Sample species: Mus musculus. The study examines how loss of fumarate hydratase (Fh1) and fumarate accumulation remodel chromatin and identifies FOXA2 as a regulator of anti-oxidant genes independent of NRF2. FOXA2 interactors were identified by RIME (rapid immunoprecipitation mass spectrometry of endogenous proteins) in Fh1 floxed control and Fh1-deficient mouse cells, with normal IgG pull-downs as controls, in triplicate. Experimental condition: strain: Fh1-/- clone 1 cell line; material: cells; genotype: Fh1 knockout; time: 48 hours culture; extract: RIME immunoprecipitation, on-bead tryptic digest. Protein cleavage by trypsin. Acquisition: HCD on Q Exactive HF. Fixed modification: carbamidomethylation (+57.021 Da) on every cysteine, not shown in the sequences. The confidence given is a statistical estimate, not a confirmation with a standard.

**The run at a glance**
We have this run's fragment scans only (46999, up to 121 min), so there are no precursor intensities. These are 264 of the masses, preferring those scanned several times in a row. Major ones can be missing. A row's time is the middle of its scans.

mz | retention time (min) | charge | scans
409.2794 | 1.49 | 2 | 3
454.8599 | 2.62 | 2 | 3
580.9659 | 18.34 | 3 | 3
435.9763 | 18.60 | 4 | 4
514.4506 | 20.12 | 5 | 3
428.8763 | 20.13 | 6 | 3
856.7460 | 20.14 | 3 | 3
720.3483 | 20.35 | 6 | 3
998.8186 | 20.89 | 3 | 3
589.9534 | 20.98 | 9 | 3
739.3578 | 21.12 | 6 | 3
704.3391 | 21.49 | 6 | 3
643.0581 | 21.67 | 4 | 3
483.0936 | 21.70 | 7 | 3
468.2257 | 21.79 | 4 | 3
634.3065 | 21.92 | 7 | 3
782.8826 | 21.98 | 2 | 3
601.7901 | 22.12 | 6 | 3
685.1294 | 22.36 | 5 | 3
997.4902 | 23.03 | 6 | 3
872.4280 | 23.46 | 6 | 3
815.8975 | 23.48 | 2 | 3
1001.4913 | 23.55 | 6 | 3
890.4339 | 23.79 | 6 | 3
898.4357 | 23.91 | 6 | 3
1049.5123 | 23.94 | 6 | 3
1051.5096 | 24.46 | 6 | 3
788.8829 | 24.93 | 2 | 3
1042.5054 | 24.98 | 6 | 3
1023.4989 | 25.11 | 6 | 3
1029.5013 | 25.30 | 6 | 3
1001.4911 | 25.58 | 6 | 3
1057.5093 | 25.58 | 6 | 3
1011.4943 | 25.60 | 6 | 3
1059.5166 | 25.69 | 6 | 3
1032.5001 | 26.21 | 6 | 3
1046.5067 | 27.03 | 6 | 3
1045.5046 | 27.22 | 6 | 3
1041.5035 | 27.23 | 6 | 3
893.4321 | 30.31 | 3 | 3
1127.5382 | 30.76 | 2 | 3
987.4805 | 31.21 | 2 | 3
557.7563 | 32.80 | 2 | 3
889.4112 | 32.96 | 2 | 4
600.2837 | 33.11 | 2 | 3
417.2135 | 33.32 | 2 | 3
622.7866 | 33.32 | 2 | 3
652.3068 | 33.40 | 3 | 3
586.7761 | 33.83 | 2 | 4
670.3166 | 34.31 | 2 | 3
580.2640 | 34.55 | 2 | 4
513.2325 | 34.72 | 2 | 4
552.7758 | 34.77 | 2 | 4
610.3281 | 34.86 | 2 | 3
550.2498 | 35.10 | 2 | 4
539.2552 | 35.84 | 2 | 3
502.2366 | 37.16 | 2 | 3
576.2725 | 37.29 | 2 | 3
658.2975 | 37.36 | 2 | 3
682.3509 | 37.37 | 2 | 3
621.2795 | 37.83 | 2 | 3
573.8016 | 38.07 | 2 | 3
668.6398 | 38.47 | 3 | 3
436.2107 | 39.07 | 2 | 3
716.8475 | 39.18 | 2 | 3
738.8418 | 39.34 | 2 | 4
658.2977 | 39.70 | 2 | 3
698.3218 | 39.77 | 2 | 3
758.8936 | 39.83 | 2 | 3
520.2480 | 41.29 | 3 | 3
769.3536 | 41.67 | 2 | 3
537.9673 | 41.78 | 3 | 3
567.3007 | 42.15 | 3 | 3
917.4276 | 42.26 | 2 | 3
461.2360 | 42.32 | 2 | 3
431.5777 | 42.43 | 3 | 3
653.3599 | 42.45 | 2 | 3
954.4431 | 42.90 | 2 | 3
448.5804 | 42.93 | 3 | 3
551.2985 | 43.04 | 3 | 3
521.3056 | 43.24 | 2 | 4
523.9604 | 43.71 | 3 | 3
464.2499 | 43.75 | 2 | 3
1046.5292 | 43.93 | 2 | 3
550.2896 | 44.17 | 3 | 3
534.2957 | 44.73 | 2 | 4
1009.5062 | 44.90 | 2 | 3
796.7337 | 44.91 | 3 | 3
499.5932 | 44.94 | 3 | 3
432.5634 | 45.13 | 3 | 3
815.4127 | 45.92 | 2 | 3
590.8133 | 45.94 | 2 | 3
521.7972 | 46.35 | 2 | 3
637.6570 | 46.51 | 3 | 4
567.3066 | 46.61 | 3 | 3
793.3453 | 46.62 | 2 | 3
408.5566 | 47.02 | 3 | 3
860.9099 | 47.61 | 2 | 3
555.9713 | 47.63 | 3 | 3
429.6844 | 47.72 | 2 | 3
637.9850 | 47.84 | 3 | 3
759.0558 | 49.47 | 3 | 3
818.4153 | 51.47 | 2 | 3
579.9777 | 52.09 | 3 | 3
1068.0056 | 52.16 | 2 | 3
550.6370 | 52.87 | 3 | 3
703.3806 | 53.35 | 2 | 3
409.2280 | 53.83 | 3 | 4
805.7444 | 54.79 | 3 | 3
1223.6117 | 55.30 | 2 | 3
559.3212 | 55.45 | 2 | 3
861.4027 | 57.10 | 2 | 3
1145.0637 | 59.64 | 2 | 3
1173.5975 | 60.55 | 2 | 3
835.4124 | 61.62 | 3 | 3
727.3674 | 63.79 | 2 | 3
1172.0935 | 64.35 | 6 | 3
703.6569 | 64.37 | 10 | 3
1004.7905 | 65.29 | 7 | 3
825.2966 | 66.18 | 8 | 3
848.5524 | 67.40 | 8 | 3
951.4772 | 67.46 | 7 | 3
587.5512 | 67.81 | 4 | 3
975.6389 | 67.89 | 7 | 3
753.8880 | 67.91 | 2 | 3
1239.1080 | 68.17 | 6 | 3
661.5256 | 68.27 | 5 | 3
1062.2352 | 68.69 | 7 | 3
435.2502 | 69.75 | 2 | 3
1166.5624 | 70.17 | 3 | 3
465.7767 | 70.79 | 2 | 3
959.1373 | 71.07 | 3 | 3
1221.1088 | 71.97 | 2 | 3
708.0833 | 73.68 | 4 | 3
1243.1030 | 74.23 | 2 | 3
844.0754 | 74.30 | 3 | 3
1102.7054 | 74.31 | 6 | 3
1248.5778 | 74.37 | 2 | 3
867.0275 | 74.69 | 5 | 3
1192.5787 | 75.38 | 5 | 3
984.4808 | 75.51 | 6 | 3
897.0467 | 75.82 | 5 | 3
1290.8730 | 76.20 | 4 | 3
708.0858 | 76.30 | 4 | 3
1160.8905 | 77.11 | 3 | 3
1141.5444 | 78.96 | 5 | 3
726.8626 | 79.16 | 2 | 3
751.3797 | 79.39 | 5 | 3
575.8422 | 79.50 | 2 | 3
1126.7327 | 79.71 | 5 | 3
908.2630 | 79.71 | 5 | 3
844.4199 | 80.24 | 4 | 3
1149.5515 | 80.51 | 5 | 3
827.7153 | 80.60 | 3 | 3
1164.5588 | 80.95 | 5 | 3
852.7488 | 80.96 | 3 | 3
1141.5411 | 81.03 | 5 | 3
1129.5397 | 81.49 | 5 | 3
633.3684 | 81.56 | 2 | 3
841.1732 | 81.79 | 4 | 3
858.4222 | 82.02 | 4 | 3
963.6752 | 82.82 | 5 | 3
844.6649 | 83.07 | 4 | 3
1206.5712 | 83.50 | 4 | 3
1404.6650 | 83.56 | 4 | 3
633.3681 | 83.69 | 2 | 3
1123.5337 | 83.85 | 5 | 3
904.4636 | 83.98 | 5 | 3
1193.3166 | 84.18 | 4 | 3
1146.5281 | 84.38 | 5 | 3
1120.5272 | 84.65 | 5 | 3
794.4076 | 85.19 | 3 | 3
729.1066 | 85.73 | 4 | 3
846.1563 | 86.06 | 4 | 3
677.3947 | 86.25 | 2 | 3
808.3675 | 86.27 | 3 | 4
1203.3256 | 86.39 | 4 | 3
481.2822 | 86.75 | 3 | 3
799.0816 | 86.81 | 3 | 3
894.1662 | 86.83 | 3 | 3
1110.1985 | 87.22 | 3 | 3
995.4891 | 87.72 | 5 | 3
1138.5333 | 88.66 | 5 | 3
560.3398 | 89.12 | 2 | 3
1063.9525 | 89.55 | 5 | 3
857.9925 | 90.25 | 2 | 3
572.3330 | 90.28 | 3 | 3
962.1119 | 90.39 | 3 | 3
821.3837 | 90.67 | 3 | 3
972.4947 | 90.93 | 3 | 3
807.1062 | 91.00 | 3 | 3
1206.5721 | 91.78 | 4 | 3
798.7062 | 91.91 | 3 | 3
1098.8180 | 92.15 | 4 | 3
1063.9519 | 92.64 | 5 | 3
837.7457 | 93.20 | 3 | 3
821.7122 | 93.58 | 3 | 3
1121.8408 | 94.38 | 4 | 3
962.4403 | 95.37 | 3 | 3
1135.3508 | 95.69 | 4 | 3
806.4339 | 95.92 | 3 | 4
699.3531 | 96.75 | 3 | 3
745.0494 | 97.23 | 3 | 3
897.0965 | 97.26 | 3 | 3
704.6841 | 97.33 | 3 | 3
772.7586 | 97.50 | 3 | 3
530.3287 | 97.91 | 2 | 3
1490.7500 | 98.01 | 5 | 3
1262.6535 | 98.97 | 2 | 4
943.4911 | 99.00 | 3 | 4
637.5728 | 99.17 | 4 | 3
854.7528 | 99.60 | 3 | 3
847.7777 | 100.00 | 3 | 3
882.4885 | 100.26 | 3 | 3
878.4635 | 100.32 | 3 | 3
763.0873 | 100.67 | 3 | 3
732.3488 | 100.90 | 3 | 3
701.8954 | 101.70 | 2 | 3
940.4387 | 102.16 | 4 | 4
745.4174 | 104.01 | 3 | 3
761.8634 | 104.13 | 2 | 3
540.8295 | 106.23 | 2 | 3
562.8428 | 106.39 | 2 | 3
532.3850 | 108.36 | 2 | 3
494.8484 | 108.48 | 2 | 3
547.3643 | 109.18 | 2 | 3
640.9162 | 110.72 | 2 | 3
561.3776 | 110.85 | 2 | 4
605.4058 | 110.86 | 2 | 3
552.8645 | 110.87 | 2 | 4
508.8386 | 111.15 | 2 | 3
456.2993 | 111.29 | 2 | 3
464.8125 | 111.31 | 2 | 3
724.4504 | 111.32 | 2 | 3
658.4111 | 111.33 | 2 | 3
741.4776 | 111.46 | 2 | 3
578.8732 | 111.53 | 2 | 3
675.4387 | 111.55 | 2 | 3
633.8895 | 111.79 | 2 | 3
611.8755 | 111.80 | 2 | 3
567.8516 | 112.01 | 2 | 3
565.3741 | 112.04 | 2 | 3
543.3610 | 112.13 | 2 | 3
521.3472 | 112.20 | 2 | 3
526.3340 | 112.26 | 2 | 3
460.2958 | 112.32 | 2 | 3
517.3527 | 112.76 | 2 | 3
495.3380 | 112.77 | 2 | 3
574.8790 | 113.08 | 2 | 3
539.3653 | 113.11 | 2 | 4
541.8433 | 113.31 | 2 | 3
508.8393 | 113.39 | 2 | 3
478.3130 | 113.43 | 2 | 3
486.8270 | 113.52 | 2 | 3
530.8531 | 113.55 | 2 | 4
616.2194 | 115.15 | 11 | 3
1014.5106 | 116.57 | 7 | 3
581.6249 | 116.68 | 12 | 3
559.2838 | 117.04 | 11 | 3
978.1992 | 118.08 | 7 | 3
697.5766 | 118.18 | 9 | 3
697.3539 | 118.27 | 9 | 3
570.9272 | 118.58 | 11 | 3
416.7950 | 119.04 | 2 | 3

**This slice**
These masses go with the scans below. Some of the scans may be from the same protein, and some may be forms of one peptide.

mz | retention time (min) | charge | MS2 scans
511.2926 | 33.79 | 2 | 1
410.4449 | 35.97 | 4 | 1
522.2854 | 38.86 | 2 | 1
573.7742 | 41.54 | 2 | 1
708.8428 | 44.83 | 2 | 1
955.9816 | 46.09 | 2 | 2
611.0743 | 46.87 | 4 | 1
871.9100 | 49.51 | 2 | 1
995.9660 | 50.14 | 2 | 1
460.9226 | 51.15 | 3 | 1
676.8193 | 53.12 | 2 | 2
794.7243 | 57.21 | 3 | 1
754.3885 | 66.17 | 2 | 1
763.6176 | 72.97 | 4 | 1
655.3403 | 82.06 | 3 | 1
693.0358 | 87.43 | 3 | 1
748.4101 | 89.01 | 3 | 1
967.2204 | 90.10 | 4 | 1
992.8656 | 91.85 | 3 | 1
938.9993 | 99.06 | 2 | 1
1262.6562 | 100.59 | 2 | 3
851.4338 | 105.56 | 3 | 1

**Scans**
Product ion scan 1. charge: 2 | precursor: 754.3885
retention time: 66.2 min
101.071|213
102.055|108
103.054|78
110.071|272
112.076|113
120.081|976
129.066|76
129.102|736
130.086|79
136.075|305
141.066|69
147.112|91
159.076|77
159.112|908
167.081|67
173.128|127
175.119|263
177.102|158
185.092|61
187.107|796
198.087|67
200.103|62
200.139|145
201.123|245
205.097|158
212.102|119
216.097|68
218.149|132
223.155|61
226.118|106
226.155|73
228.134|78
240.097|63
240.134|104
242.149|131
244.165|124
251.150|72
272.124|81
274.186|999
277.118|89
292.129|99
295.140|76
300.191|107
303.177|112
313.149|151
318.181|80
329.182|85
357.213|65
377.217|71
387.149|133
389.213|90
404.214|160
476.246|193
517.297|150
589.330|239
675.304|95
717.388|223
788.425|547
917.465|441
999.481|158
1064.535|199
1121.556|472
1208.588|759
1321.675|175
Proposed peptide: SVISGFEAQLSDVR
Match probability: 0.99
Peak assignments: immonium Q (101.07), immonium E (102.06), immonium F (120.08), a2 (159.11), IS-CO internal (173.13), y1 (175.12), GF-CO internal (177.10), b2 (187.11), AQ internal (200.10), IS internal (201.12), GF internal (205.10), QL internal (242.15), y2 (274.19), FE internal (277.12), SGF internal (292.13), b3 (300.19), QLS internal (329.18), VISG internal (357.21), y3 (389.21), y4 (476.25), y5 (589.33), y6 (717.39), y7 (788.43), y8 (917.47), y9 (1064.54), y10 (1121.56), y11 (1208.59), y12 (1321.68)

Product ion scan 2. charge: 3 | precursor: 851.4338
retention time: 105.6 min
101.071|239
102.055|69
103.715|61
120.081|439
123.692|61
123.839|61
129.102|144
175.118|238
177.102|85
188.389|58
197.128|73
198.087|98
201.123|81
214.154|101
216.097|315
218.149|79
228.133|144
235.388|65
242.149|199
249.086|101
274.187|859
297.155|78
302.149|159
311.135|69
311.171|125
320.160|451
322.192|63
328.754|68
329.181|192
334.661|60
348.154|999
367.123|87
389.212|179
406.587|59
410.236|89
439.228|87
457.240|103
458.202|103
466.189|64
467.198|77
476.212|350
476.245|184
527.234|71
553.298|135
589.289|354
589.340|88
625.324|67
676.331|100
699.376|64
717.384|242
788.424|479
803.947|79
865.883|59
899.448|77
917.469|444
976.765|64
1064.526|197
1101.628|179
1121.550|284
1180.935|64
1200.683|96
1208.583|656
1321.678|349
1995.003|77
Against scan 1, the neutral mass is about 1044.52 Da heavier. The peaks in common include that scan's y3, y4, y6, y7, y9, y10, y11 and y12.
Proposed peptide: [Formyl]-YGVQLSQIQSVISGFEAQLSDVR
Match probability: 0.90
Peak assignments: immonium Q (101.07), immonium E (102.06), immonium F (120.08), y1 (175.12), SQ-H2O internal (198.09), LS internal (201.12), QL-CO internal (214.15), SQ internal (216.10), VQ internal (228.13), QL internal (242.15), b2 (249.09), y2 (274.19), QLS-H2O internal (311.17), a3 (320.16), QLS internal (329.18), b3 (348.15), y3 (389.21), QLSQ internal (457.24), b4-H2O (458.20), b4 (476.21), y4 (476.25), b5 (589.29), b6 (676.33), y6-H2O (699.38), y6 (717.38), y7 (788.42), b8-H2O (899.45), b8 (917.47), y9 (1064.53), y10 (1121.55), y11 (1208.58), y12 (1321.68)

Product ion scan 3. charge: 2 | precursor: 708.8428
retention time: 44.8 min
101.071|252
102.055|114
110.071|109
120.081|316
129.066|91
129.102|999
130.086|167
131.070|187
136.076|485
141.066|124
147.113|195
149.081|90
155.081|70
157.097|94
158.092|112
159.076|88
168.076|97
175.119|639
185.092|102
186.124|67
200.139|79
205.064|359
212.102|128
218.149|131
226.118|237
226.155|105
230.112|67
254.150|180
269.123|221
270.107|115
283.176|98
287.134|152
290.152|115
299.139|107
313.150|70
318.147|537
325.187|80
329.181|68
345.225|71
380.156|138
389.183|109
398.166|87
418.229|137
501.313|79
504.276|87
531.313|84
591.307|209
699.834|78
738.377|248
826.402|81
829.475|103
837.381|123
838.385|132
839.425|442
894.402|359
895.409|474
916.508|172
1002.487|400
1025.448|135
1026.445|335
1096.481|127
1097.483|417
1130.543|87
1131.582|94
Proposed peptide: QGTQYTFSSIER
Match probability: 0.99
Peak assignments: a1 (101.07), immonium E (102.06), immonium F (120.08), immonium Y (136.08), a2 (158.09), b2-H2O (168.08), y1 (175.12), b3-H2O (269.12), b3-NH3 (270.11), b3 (287.13), b4-NH3 (398.17), y4 (504.28), y5 (591.31), precursor-H2O^2+ (699.83), y6 (738.38), y7 (839.43), y8 (1002.49), y9 (1130.54)

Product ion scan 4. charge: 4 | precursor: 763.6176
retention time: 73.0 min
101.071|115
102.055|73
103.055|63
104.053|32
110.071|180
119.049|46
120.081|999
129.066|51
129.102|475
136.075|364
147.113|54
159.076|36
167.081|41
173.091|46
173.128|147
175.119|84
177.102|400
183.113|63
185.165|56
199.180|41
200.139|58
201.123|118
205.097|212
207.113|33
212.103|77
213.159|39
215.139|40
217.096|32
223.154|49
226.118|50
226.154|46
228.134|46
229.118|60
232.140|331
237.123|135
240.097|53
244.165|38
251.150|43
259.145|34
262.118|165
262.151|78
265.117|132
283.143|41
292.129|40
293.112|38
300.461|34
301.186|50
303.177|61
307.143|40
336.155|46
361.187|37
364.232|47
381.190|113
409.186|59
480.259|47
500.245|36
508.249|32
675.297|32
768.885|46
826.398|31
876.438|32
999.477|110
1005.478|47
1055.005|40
Proposed peptide: unknown

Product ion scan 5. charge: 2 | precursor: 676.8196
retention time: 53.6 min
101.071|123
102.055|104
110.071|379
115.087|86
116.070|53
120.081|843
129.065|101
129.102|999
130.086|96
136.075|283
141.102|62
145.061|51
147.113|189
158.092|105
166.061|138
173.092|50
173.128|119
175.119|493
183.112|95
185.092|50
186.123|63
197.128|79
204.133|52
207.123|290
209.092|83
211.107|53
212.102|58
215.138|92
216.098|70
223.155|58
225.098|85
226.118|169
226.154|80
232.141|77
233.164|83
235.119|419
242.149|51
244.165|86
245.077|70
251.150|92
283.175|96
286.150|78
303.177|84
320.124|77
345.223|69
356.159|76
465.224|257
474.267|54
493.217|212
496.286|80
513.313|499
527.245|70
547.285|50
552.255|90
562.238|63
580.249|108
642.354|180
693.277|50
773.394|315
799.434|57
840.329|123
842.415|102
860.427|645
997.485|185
Proposed peptide: [Gln->pyro-Glu]-QFPHSMEPQLR
Match probability: 0.90
Peak assignments: immonium Q (101.07), immonium E (102.06), immonium H (110.07), immonium F (120.08), y1-NH3 (158.09), y1 (175.12), PH-CO internal (207.12), HS internal (225.10), PQ internal (226.12), PH internal (235.12), QL internal (242.15), b3 (356.16), a4 (465.22), b4 (493.22), y4-NH3 (496.29), y4 (513.31), a5 (552.26), b5-H2O (562.24), b5 (580.25), y5 (642.35), b6-H2O (693.28), y6 (773.39), b7 (840.33), y7-H2O (842.42), y7 (860.43), y8 (997.49)

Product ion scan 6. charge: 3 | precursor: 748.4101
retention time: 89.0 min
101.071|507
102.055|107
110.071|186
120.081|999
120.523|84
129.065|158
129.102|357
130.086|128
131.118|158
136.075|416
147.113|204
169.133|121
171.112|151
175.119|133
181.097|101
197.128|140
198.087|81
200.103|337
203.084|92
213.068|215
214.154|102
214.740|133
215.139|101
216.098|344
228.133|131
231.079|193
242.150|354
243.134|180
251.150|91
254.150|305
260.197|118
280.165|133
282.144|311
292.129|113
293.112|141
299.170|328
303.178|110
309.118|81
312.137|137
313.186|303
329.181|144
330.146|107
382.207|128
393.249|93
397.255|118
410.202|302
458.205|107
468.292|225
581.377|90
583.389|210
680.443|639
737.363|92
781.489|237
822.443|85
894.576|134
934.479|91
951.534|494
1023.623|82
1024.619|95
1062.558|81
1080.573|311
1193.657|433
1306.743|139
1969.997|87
Proposed peptide: [Gln->pyro-Glu]-QGLQSQIAQILEGGQQLAHLK
Match probability: 0.99
Peak assignments: immonium Q (101.07), immonium E (102.06), immonium H (110.07), y1-H2O (129.10), y1-NH3 (130.09), y1 (147.11), a3 (254.15), y2 (260.20), b3 (282.14), GLQ internal (299.17), QIA internal (313.19), LQS internal (329.18), a4 (382.21), y3 (397.26), b4 (410.20), y4 (468.29), y5 (581.38), y9 (951.53), y10-H2O (1062.56), y10 (1080.57), y11 (1193.66), y12 (1306.74)

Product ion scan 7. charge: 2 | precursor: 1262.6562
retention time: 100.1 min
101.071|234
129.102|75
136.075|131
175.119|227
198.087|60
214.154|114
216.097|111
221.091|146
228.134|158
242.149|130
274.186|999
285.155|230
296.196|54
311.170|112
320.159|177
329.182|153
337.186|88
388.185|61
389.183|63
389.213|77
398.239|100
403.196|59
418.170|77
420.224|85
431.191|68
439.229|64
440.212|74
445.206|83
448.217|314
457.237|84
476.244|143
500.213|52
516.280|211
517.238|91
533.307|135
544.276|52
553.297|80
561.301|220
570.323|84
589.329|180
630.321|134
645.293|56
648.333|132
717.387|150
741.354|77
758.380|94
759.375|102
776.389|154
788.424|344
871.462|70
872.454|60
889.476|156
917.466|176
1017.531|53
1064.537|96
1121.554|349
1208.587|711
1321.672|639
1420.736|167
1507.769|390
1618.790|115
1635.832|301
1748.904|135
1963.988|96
Compared with scan 2, this peptide measures about 27.98 Da lighter. The peaks in common include that scan's y3, y4, y6, y7, y9, y10, y11 and y12. Shifted by that mass: scan 2's b5 to 561.30, b8 to 889.48.
Proposed peptide: YGVQLSQIQSVISGFEAQLSDVR
Match probability: 0.99
Peak assignments: immonium Q (101.07), immonium Y (136.08), y1 (175.12), SQ-H2O internal (198.09), QL-CO internal (214.15), SQ internal (216.10), b2 (221.09), VQ internal (228.13), QL internal (242.15), y2 (274.19), GVQ internal (285.16), QLS-H2O internal (311.17), b3 (320.16), QLS internal (329.18), y3 (389.21), GVQL internal (398.24), a4 (420.22), b4-NH3 (431.19), b4 (448.22), QLSQ internal (457.24), y4 (476.24), a5 (533.31), b5-NH3 (544.28), b5 (561.30), y5 (589.33), b6-H2O (630.32), b6 (648.33), y6 (717.39), b7-H2O (758.38), b7 (776.39), y7 (788.42), b8-H2O (871.46), b8-NH3 (872.45), b8 (889.48), y8 (917.47), b9 (1017.53), y9 (1064.54), y10 (1121.55), y11 (1208.59), y12 (1321.67), y13 (1420.74), y14 (1507.77), y15-NH3 (1618.79), y15 (1635.83), y16 (1748.90), y18 (1963.99)

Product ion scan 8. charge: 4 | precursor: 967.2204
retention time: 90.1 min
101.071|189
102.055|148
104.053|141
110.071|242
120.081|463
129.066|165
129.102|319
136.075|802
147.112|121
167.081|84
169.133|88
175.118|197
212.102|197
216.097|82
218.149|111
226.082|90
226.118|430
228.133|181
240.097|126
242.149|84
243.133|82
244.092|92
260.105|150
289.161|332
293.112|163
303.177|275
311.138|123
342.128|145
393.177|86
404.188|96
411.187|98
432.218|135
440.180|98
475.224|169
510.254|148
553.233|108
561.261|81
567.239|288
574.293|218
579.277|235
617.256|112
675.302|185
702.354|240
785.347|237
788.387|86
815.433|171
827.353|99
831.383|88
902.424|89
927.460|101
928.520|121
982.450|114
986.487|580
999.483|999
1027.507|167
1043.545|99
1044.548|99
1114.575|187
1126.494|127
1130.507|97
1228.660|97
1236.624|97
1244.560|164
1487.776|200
Proposed peptide: MQIDEPAPPSEVSAYPVPQPEDPYIADLLQVADNR selected as M+1
Match probability: 0.90
Peak assignments: immonium Q (101.07), immonium E (102.06), immonium M (104.05), immonium Y (136.08), y1 (175.12), b2 (260.11), y2 (289.16), DEP internal (342.13), y3 (404.19), PPSE internal (411.19), y4 (475.22), PPSEV internal (510.25), PQPED internal (567.24), y5 (574.29), PAPPSE internal (579.28), b5 (617.26), y6 (702.35), b7 (785.35), y7 (815.43), y8 (928.52), y18^2+ (1027.51), y9 (1043.55), y9 M+1 (1044.55), y10 (1114.58), y13 (1487.78)

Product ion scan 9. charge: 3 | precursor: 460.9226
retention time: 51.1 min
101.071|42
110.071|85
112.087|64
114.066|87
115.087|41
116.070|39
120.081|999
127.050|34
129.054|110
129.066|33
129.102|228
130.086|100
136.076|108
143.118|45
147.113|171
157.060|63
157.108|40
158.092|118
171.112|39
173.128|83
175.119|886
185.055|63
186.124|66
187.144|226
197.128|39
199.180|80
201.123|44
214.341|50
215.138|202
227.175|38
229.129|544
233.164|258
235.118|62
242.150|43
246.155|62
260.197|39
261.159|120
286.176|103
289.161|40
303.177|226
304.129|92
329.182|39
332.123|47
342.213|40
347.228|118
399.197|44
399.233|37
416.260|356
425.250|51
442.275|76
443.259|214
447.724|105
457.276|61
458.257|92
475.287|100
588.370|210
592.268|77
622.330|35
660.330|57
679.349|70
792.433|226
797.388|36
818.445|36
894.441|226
Proposed peptide: LFLLPHK[Glutaryl]DQR
Match probability: 0.90
Peak assignments: immonium Q (101.07), immonium H (110.07), immonium R-NH3 (112.09), immonium F (120.08), y1-H2O (157.11), y1-NH3 (158.09), y1 (175.12), a2 (233.16), b2 (261.16), y2 (303.18), y5^2+ (399.20), y6^2+ (447.72), PHK[Glutaryl]D internal (592.27), y4 (660.33), y5 (797.39), y6 (894.44)

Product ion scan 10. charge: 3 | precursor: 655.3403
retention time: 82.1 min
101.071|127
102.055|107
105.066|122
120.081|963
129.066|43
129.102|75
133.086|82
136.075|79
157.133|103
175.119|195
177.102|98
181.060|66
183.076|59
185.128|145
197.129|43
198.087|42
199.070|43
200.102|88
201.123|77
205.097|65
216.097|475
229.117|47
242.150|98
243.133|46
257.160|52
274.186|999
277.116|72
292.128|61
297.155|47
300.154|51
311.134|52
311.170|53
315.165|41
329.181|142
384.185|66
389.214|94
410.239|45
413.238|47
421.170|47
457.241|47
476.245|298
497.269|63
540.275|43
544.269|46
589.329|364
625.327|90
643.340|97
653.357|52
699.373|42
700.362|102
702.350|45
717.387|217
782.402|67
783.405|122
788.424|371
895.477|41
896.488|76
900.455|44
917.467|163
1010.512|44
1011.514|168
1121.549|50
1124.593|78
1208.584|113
Relative to scan 1, the neutral mass is about 456.24 Da heavier. Shared peaks include that scan's y3, y4, y5, y6, y7, y8, y10 and y11. Moved by the same mass: scan 1's b2 to 643.34 (b6 here).
Proposed peptide: SQIQSVISGFEAQLSDVR
Match probability: 0.99
Peak assignments: immonium Q (101.07), immonium E (102.06), immonium F (120.08), y1 (175.12), GF-CO internal (177.10), b2-H2O (198.09), b2-NH3 (199.07), AQ internal (200.10), IS internal (201.12), GF internal (205.10), b2 (216.10), QI internal (242.15), y2-NH3 (257.16), y2 (274.19), FE internal (277.12), SGF internal (292.13), QSV-H2O internal (297.16), b3-H2O (311.17), QSV internal (315.17), b3 (329.18), y3 (389.21), SGFE internal (421.17), b4 (457.24), y4 (476.25), b5 (544.27), y5 (589.33), b6-H2O (625.33), b6 (643.34), y6-H2O (699.37), y6-NH3 (700.36), y6 (717.39), y7 (788.42), y8 (917.47), y10 (1121.55), y11 (1208.58)

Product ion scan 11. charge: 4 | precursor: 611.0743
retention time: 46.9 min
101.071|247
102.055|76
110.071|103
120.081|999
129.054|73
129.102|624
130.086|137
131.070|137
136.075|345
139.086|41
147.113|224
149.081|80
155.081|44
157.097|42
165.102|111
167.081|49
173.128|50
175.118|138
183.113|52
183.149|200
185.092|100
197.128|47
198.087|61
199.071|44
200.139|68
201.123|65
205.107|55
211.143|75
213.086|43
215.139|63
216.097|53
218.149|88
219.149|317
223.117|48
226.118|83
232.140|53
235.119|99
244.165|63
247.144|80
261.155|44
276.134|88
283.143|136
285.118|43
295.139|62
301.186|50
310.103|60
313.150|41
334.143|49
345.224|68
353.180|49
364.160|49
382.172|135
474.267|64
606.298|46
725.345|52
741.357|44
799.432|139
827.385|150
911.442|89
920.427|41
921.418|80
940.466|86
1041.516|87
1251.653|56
Proposed peptide: VFQPLPHENKPLTLSSYQTNK
Match probability: 0.90
Peak assignments: immonium Q (101.07), immonium E (102.06), immonium H (110.07), immonium F (120.08), y1-H2O (129.10), y1-NH3 (130.09), immonium Y (136.08), y1 (147.11), a2 (219.15), b2 (247.14), y2 (261.16), PHE internal (364.16), PHENK internal (606.30), b14-NH3^2+ (799.43), y7 (827.39), y8 (940.47), y9 (1041.52), y11 (1251.65)

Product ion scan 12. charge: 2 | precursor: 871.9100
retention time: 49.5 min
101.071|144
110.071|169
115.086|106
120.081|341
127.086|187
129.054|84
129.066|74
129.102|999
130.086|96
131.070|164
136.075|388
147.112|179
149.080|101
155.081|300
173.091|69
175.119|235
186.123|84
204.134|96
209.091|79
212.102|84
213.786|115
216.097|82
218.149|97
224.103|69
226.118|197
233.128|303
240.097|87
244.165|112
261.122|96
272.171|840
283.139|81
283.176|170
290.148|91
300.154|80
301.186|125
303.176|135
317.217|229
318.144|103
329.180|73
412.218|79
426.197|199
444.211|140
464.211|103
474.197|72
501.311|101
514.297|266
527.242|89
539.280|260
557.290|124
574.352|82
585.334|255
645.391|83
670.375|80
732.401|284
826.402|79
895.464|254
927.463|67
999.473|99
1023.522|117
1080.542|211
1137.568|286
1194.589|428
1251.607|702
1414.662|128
Proposed peptide: SSGPYGGGGQYFAK[Glutaryl]PR
Match probability: 0.90
Peak assignments: immonium Q (101.07), immonium F (120.08), GP-CO internal (127.09), immonium Y (136.08), GP internal (155.08), y1 (175.12), PY-CO internal (233.13), PY internal (261.12), y2 (272.17), GPY internal (318.14), b5-H2O (474.20), y3 (514.30), y4 (585.33), y5 (732.40), y6 (895.46), y7 (1023.52), y8 (1080.54), y9 (1137.57), y10 (1194.59), y11 (1251.61), y12 (1414.66)

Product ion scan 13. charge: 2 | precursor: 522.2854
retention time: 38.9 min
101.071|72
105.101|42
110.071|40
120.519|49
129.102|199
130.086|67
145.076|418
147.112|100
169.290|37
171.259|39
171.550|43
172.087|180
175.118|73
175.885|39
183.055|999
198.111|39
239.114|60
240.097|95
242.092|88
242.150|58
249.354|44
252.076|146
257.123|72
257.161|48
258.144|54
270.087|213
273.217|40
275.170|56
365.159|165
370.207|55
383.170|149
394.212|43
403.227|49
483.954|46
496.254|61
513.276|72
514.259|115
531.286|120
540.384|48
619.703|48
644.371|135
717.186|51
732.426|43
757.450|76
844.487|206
Proposed peptide: QQQKQQQK
Match probability: 0.99
Peak assignments: a1 (101.07), y1-H2O (129.10), y1-NH3 (130.09), y1 (147.11), b2-H2O (239.11), b2-NH3 (240.10), b2 (257.12), y2-H2O (257.16), y2-NH3 (258.14), y2 (275.17), y3 (403.23), b4-NH3 (496.25), b4 (513.28), y4-NH3 (514.26), y4 (531.29)

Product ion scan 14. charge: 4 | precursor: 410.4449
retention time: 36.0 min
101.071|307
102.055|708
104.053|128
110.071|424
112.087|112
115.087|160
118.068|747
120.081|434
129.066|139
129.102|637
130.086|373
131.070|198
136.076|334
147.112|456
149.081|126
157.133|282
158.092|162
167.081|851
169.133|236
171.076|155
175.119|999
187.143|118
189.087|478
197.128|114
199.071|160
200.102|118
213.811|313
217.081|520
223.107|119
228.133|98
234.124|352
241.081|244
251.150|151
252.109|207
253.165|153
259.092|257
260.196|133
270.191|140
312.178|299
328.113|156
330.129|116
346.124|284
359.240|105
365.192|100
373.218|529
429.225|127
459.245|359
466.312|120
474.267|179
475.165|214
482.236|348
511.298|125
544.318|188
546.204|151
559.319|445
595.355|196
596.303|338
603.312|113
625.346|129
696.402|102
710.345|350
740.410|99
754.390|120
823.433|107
Proposed peptide: SEEEAQAALNHFHR
Match probability: 0.99
Peak assignments: immonium Q (101.07), immonium E (102.06), immonium H (110.07), immonium R-NH3 (112.09), immonium F (120.08), y1-NH3 (158.09), y1 (175.12), a2 (189.09), b2-H2O (199.07), b2 (217.08), y2 (312.18), b3-H2O (328.11), EEA internal (330.13), b3 (346.12), y9^3+ (365.19), y3 (459.25), b4 (475.17), b5 (546.20), y4 (596.30), y5 (710.35), y6 (823.43)

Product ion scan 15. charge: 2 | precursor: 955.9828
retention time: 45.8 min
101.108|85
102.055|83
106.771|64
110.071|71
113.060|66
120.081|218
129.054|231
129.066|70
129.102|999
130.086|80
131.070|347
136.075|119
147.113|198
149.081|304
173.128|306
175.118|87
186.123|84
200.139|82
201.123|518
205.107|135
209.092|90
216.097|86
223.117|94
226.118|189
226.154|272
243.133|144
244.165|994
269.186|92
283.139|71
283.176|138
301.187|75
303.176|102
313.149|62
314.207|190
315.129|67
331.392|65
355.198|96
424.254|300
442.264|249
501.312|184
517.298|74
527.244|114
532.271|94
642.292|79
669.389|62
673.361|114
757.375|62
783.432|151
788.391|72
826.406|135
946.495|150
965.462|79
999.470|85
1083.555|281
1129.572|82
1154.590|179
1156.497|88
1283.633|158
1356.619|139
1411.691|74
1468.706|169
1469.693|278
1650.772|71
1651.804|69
Proposed peptide: SLLEGQEAHYNNLPTPK
Match probability: 0.99
Peak assignments: immonium K (101.11), immonium E (102.06), immonium H (110.07), y1-H2O (129.10), y1-NH3 (130.09), immonium Y (136.08), y1 (147.11), a2 (173.13), b2 (201.12), y2-H2O (226.15), LE internal (243.13), y2 (244.17), b3 (314.21), EGQ internal (315.13), y4-H2O (424.25), y4 (442.26), y6 (669.39), b7 (757.38), y7 (783.43), y8 (946.50), b9 (965.46), y9 (1083.56), y10 (1154.59), y11 (1283.63), b12 (1356.62), y12 (1411.69), y13 (1468.71), b13 (1469.69), b15-NH3 (1650.77)

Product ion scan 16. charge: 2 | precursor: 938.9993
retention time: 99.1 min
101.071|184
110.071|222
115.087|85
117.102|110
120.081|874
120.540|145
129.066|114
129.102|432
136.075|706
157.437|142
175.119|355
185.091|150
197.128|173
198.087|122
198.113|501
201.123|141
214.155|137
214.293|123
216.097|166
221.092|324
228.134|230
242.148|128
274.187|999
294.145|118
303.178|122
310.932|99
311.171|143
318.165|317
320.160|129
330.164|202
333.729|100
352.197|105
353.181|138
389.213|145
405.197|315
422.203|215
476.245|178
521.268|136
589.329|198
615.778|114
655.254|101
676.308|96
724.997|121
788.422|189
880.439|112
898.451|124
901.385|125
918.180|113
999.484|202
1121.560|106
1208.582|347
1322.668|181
Against scan 10, this peptide measures about 87.02 Da lighter. Shared peaks include scan 10's y1, y2, y3, y4, y5, y7, y10 and y11.
Proposed peptide: QIQSVISGFEAQLSDVR
Match probability: 0.90
Peak assignments: a1 (101.07), immonium F (120.08), y1 (175.12), a2 (214.16), b2 (242.15), y2 (274.19), b3-H2O (352.20), b3-NH3 (353.18), y3 (389.21), y4 (476.25), y5 (589.33), y7 (788.42), y10 (1121.56), y11 (1208.58)

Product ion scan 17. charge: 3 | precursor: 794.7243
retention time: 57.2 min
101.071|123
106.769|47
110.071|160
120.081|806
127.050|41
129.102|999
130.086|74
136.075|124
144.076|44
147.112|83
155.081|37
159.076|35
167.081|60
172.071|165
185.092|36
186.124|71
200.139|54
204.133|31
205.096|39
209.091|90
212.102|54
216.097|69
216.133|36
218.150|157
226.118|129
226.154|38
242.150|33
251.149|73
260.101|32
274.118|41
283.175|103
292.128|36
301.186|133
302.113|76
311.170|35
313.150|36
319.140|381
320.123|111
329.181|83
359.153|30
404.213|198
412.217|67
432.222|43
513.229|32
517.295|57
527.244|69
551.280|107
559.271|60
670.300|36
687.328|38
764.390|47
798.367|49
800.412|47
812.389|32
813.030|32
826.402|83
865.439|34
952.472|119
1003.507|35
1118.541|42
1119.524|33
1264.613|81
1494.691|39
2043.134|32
Proposed peptide: NGFIQSLKDDPSQSTNVFGEAK
Match probability: 0.75
Peak assignments: immonium Q (101.07), immonium F (120.08), y1-H2O (129.10), y1-NH3 (130.09), a2 (144.08), y1 (147.11), PS-H2O internal (167.08), b2 (172.07), PS internal (185.09), y2-H2O (200.14), GF internal (205.10), QS internal (216.10), y2 (218.15), IQ internal (242.15), b3-NH3 (302.11), PSQ internal (313.15), b3 (319.14), y3-H2O (329.18), KDD internal (359.15), y4 (404.21), b4 (432.22), y5 (551.28), y7 (764.39), y8 (865.44), y9 (952.47), b10 (1118.54), y12 (1264.61)

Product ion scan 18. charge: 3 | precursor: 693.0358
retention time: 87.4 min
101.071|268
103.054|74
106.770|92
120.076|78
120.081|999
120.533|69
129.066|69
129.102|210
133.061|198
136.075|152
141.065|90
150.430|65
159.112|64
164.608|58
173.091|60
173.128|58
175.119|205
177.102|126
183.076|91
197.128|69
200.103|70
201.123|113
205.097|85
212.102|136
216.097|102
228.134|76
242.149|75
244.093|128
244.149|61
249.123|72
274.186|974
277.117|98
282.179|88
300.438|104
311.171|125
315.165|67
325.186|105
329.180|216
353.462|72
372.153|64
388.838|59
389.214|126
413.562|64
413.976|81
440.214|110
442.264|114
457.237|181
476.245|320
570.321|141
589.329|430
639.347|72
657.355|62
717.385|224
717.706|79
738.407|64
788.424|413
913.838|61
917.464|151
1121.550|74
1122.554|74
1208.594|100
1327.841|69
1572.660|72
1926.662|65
Relative to scan 10, this peptide measures about 113.09 Da heavier. Recurring here: scan 10's y3, y4, y5, y6, y7, y8, y10 and y11. Moved by the same mass: scan 10's b2 to 329.18 (b3 here), b3 to 442.26 (b4 here), b4 to 570.32 (b5 here), b5 to 657.36 (b6 here).
Proposed peptide: LSQIQSVISGFEAQLSDVR
Match probability: 0.99
Peak assignments: immonium Q (101.07), immonium F (120.08), a2 (173.13), y1 (175.12), GF-CO internal (177.10), AQ internal (200.10), b2 (201.12), GF internal (205.10), SQ internal (216.10), QI internal (242.15), FE-CO internal (249.12), y2 (274.19), FE internal (277.12), b3-H2O (311.17), QSV internal (315.17), b3 (329.18), y3 (389.21), b4 (442.26), SQIQ internal (457.24), y4 (476.25), b5 (570.32), y5 (589.33), b6-H2O (639.35), b6 (657.36), y6 (717.39), b7-H2O (738.41), y7 (788.42), y8 (917.46), y10 (1121.55), y10 M+1 (1122.55), y11 (1208.59)

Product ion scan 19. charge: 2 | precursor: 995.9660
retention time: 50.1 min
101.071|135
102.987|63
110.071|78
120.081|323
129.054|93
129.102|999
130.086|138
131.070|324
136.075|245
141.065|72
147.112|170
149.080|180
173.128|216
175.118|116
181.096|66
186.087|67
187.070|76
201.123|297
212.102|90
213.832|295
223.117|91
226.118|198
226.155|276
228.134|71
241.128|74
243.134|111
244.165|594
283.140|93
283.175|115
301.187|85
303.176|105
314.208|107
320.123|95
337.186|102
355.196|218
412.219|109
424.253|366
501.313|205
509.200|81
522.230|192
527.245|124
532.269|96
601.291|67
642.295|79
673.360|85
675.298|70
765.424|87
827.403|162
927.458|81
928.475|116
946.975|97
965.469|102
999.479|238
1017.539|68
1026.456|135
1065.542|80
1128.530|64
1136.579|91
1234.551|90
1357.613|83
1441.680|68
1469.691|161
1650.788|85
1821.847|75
Relative to scan 15, the neutral mass is about 79.97 Da heavier. Recurring here: scan 15's b2, b3, b9, b13, y1 and y2. Shifted by that mass: that scan's y4 to 522.23, y8 to 1026.46, y10 to 1234.55.
Proposed peptide: SLLEGQEAHYNNLPT[Phospho]PK
Match probability: 0.99
Peak assignments: immonium Q (101.07), immonium H (110.07), y1-H2O (129.10), y1-NH3 (130.09), immonium Y (136.08), y1 (147.11), a2 (173.13), b2 (201.12), y2-H2O (226.16), y2 (244.17), b3 (314.21), y4-H3PO4 (424.25), y4 (522.23), y7-H3PO4 (765.42), y8-H3PO4 (928.48), precursor-H3PO4^2+ (946.98), b9 (965.47), y8 (1026.46), y9-H3PO4 (1065.54), b10 (1128.53), y10-H3PO4 (1136.58), y10 (1234.55), b13 (1469.69)

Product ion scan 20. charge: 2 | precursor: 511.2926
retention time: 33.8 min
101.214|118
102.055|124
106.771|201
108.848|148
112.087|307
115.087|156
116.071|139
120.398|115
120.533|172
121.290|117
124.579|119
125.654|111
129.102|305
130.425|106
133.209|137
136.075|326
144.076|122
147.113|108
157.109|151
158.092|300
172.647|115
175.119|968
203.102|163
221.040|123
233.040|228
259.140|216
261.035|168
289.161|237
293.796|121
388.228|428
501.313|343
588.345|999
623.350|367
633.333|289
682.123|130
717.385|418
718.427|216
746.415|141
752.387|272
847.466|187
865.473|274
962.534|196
Proposed peptide: RLEAYLTR
Match probability: 0.99
Peak assignments: immonium E (102.06), immonium R-NH3 (112.09), immonium Y (136.08), y1-H2O (157.11), y1-NH3 (158.09), y1 (175.12), y2-NH3 (259.14), y5 (623.35), b5 (633.33), a6 (718.43), b6 (746.42), y6 (752.39), b7 (847.47), y7 (865.47)

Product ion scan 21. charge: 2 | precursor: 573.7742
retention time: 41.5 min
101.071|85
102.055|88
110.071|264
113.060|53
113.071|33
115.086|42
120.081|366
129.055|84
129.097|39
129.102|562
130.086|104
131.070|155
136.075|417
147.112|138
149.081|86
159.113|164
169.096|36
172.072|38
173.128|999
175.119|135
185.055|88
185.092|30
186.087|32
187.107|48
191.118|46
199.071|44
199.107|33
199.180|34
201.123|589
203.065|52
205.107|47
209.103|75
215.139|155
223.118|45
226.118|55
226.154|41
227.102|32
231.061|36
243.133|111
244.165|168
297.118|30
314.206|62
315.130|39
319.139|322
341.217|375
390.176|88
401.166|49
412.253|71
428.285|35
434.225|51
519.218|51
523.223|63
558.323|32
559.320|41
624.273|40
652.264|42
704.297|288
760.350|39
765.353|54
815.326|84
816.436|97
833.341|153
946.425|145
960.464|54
Relative to scan 15, the neutral mass is about 764.42 Da lighter. Shared peaks include scan 15's b2 and b3. Shifted by that mass: scan 15's y9 to 319.14 (y2 here), y10 to 390.18 (y3 here), y11 to 519.22 (y4 here), y13 to 704.30 (y6 here).
Proposed peptide: SLLEGQEAHY
Match probability: 0.99
Peak assignments: immonium Q (101.07), immonium E (102.06), immonium H (110.07), immonium Y (136.08), a2 (173.13), GQ internal (186.09), b2 (201.12), AH internal (209.10), LE-CO internal (215.14), LE internal (243.13), EGQ-H2O internal (297.12), b3 (314.21), EGQ internal (315.13), y2 (319.14), y3 (390.18), y4 (519.22), y6 (704.30), y7-H2O (815.33), y7 (833.34), y8 (946.43)

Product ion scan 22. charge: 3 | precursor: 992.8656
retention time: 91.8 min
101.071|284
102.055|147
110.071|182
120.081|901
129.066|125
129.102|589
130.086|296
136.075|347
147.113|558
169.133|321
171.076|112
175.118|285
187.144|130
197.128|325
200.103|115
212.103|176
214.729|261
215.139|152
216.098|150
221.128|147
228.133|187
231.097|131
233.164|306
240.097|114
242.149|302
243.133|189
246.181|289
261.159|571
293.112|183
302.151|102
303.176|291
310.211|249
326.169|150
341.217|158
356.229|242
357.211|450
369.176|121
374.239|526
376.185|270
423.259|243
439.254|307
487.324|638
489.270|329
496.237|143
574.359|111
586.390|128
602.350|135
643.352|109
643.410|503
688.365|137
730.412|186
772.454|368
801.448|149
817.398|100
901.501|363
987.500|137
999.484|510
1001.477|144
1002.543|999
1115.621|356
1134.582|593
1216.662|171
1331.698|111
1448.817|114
Proposed peptide: IFLDLQAEGFPVIETSTLTEEGVIQVK
Match probability: 0.99
Peak assignments: immonium Q (101.07), immonium E (102.06), immonium F (120.08), y1-H2O (129.10), y1-NH3 (130.09), y1 (147.11), PV-CO internal (169.13), TL-CO internal (187.14), PV internal (197.13), QA internal (200.10), TL internal (215.14), QV internal (228.13), ET internal (231.10), a2 (233.16), LQ internal (242.15), IE internal (243.13), y2 (246.18), b2 (261.16), GFP internal (302.15), PVI internal (310.21), VIQ internal (341.22), b3-H2O (356.23), y3-NH3 (357.21), b3 (374.24), FLD internal (376.19), PVIE internal (439.25), y4 (487.32), b4 (489.27), a5 (574.36), y5 (586.39), b5 (602.35), y12-H2O^2+ (643.35), y6 (643.41), b6 (730.41), y7 (772.45), b7 (801.45), y8 (901.50), b9 (987.50), y9 (1002.54), y10 (1115.62), b10 (1134.58), y11 (1216.66)

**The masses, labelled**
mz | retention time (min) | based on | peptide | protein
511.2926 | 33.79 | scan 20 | RLEAYLTR | Nes
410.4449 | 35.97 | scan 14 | SEEEAQAALNHFHR | Rbm19
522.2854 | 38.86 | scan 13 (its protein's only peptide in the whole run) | QQQKQQQK | Alyreffm10 (rests on one peptide)
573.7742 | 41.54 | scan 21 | SLLEGQEAHY | Krt19 (or a close relative)
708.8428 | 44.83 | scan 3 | QGTQYTFSSIER | Ssrp1
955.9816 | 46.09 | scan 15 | SLLEGQEAHYNNLPTPK | Krt19 (or a close relative)
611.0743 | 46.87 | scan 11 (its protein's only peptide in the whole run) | VFQPLPHENKPLTLSSYQTNK | Cstb (rests on one peptide)
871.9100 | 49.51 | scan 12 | SSGPYGGGGQYFAK[Glutaryl]PR | Hnrnpa1
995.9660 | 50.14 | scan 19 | SLLEGQEAHYNNLPT[Phospho]PK | Krt19 (or a close relative)
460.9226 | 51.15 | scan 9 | LFLLPHK[Glutaryl]DQR | Ssrp1
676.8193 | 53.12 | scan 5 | [Gln->pyro-Glu]-QFPHSMEPQLR | Mrto4
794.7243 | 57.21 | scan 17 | NGFIQSLKDDPSQSTNVFGEAK (uncertain) | -
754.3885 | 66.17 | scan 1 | SVISGFEAQLSDVR | Krt19 (or a close relative)
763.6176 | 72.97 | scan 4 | no label | -
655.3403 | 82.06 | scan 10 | SQIQSVISGFEAQLSDVR | Krt19 (or a close relative)
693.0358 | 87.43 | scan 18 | LSQIQSVISGFEAQLSDVR | Krt19 (or a close relative)
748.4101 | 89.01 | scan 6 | [Gln->pyro-Glu]-QGLQSQIAQILEGGQQLAHLK | Nes
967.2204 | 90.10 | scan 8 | MQIDEPAPPSEVSAYPVPQPEDPYIADLLQVADNR selected as M+1 | Cep135
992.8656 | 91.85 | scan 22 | IFLDLQAEGFPVIETSTLTEEGVIQVK | Gtpbp4
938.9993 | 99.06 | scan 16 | QIQSVISGFEAQLSDVR | Krt19 (or a close relative)
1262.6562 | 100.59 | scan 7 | YGVQLSQIQSVISGFEAQLSDVR | Krt19 (or a close relative)
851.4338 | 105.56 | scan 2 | [Formyl]-YGVQLSQIQSVISGFEAQLSDVR | Krt19 (or a close relative)

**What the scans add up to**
- Scans 1, 2, 7, 10, 15, 16, 18, 19 and 21: 7 peptides of Keratin, type I cytoskeletal 19 (Krt19, P19001). These scans cover residues 334-356 and 385-401 of its 403 residues.
- Scans 3 and 9: 2 peptides of FACT complex subunit SSRP1 (Ssrp1, Q08943). These scans cover residues 242-251 and 397-408 of its 708 residues.
- Scans 6 and 20: 2 peptides of Nestin (Nes, Q6P5H2). These scans cover residues 18-25 and 273-293 of its 1864 residues.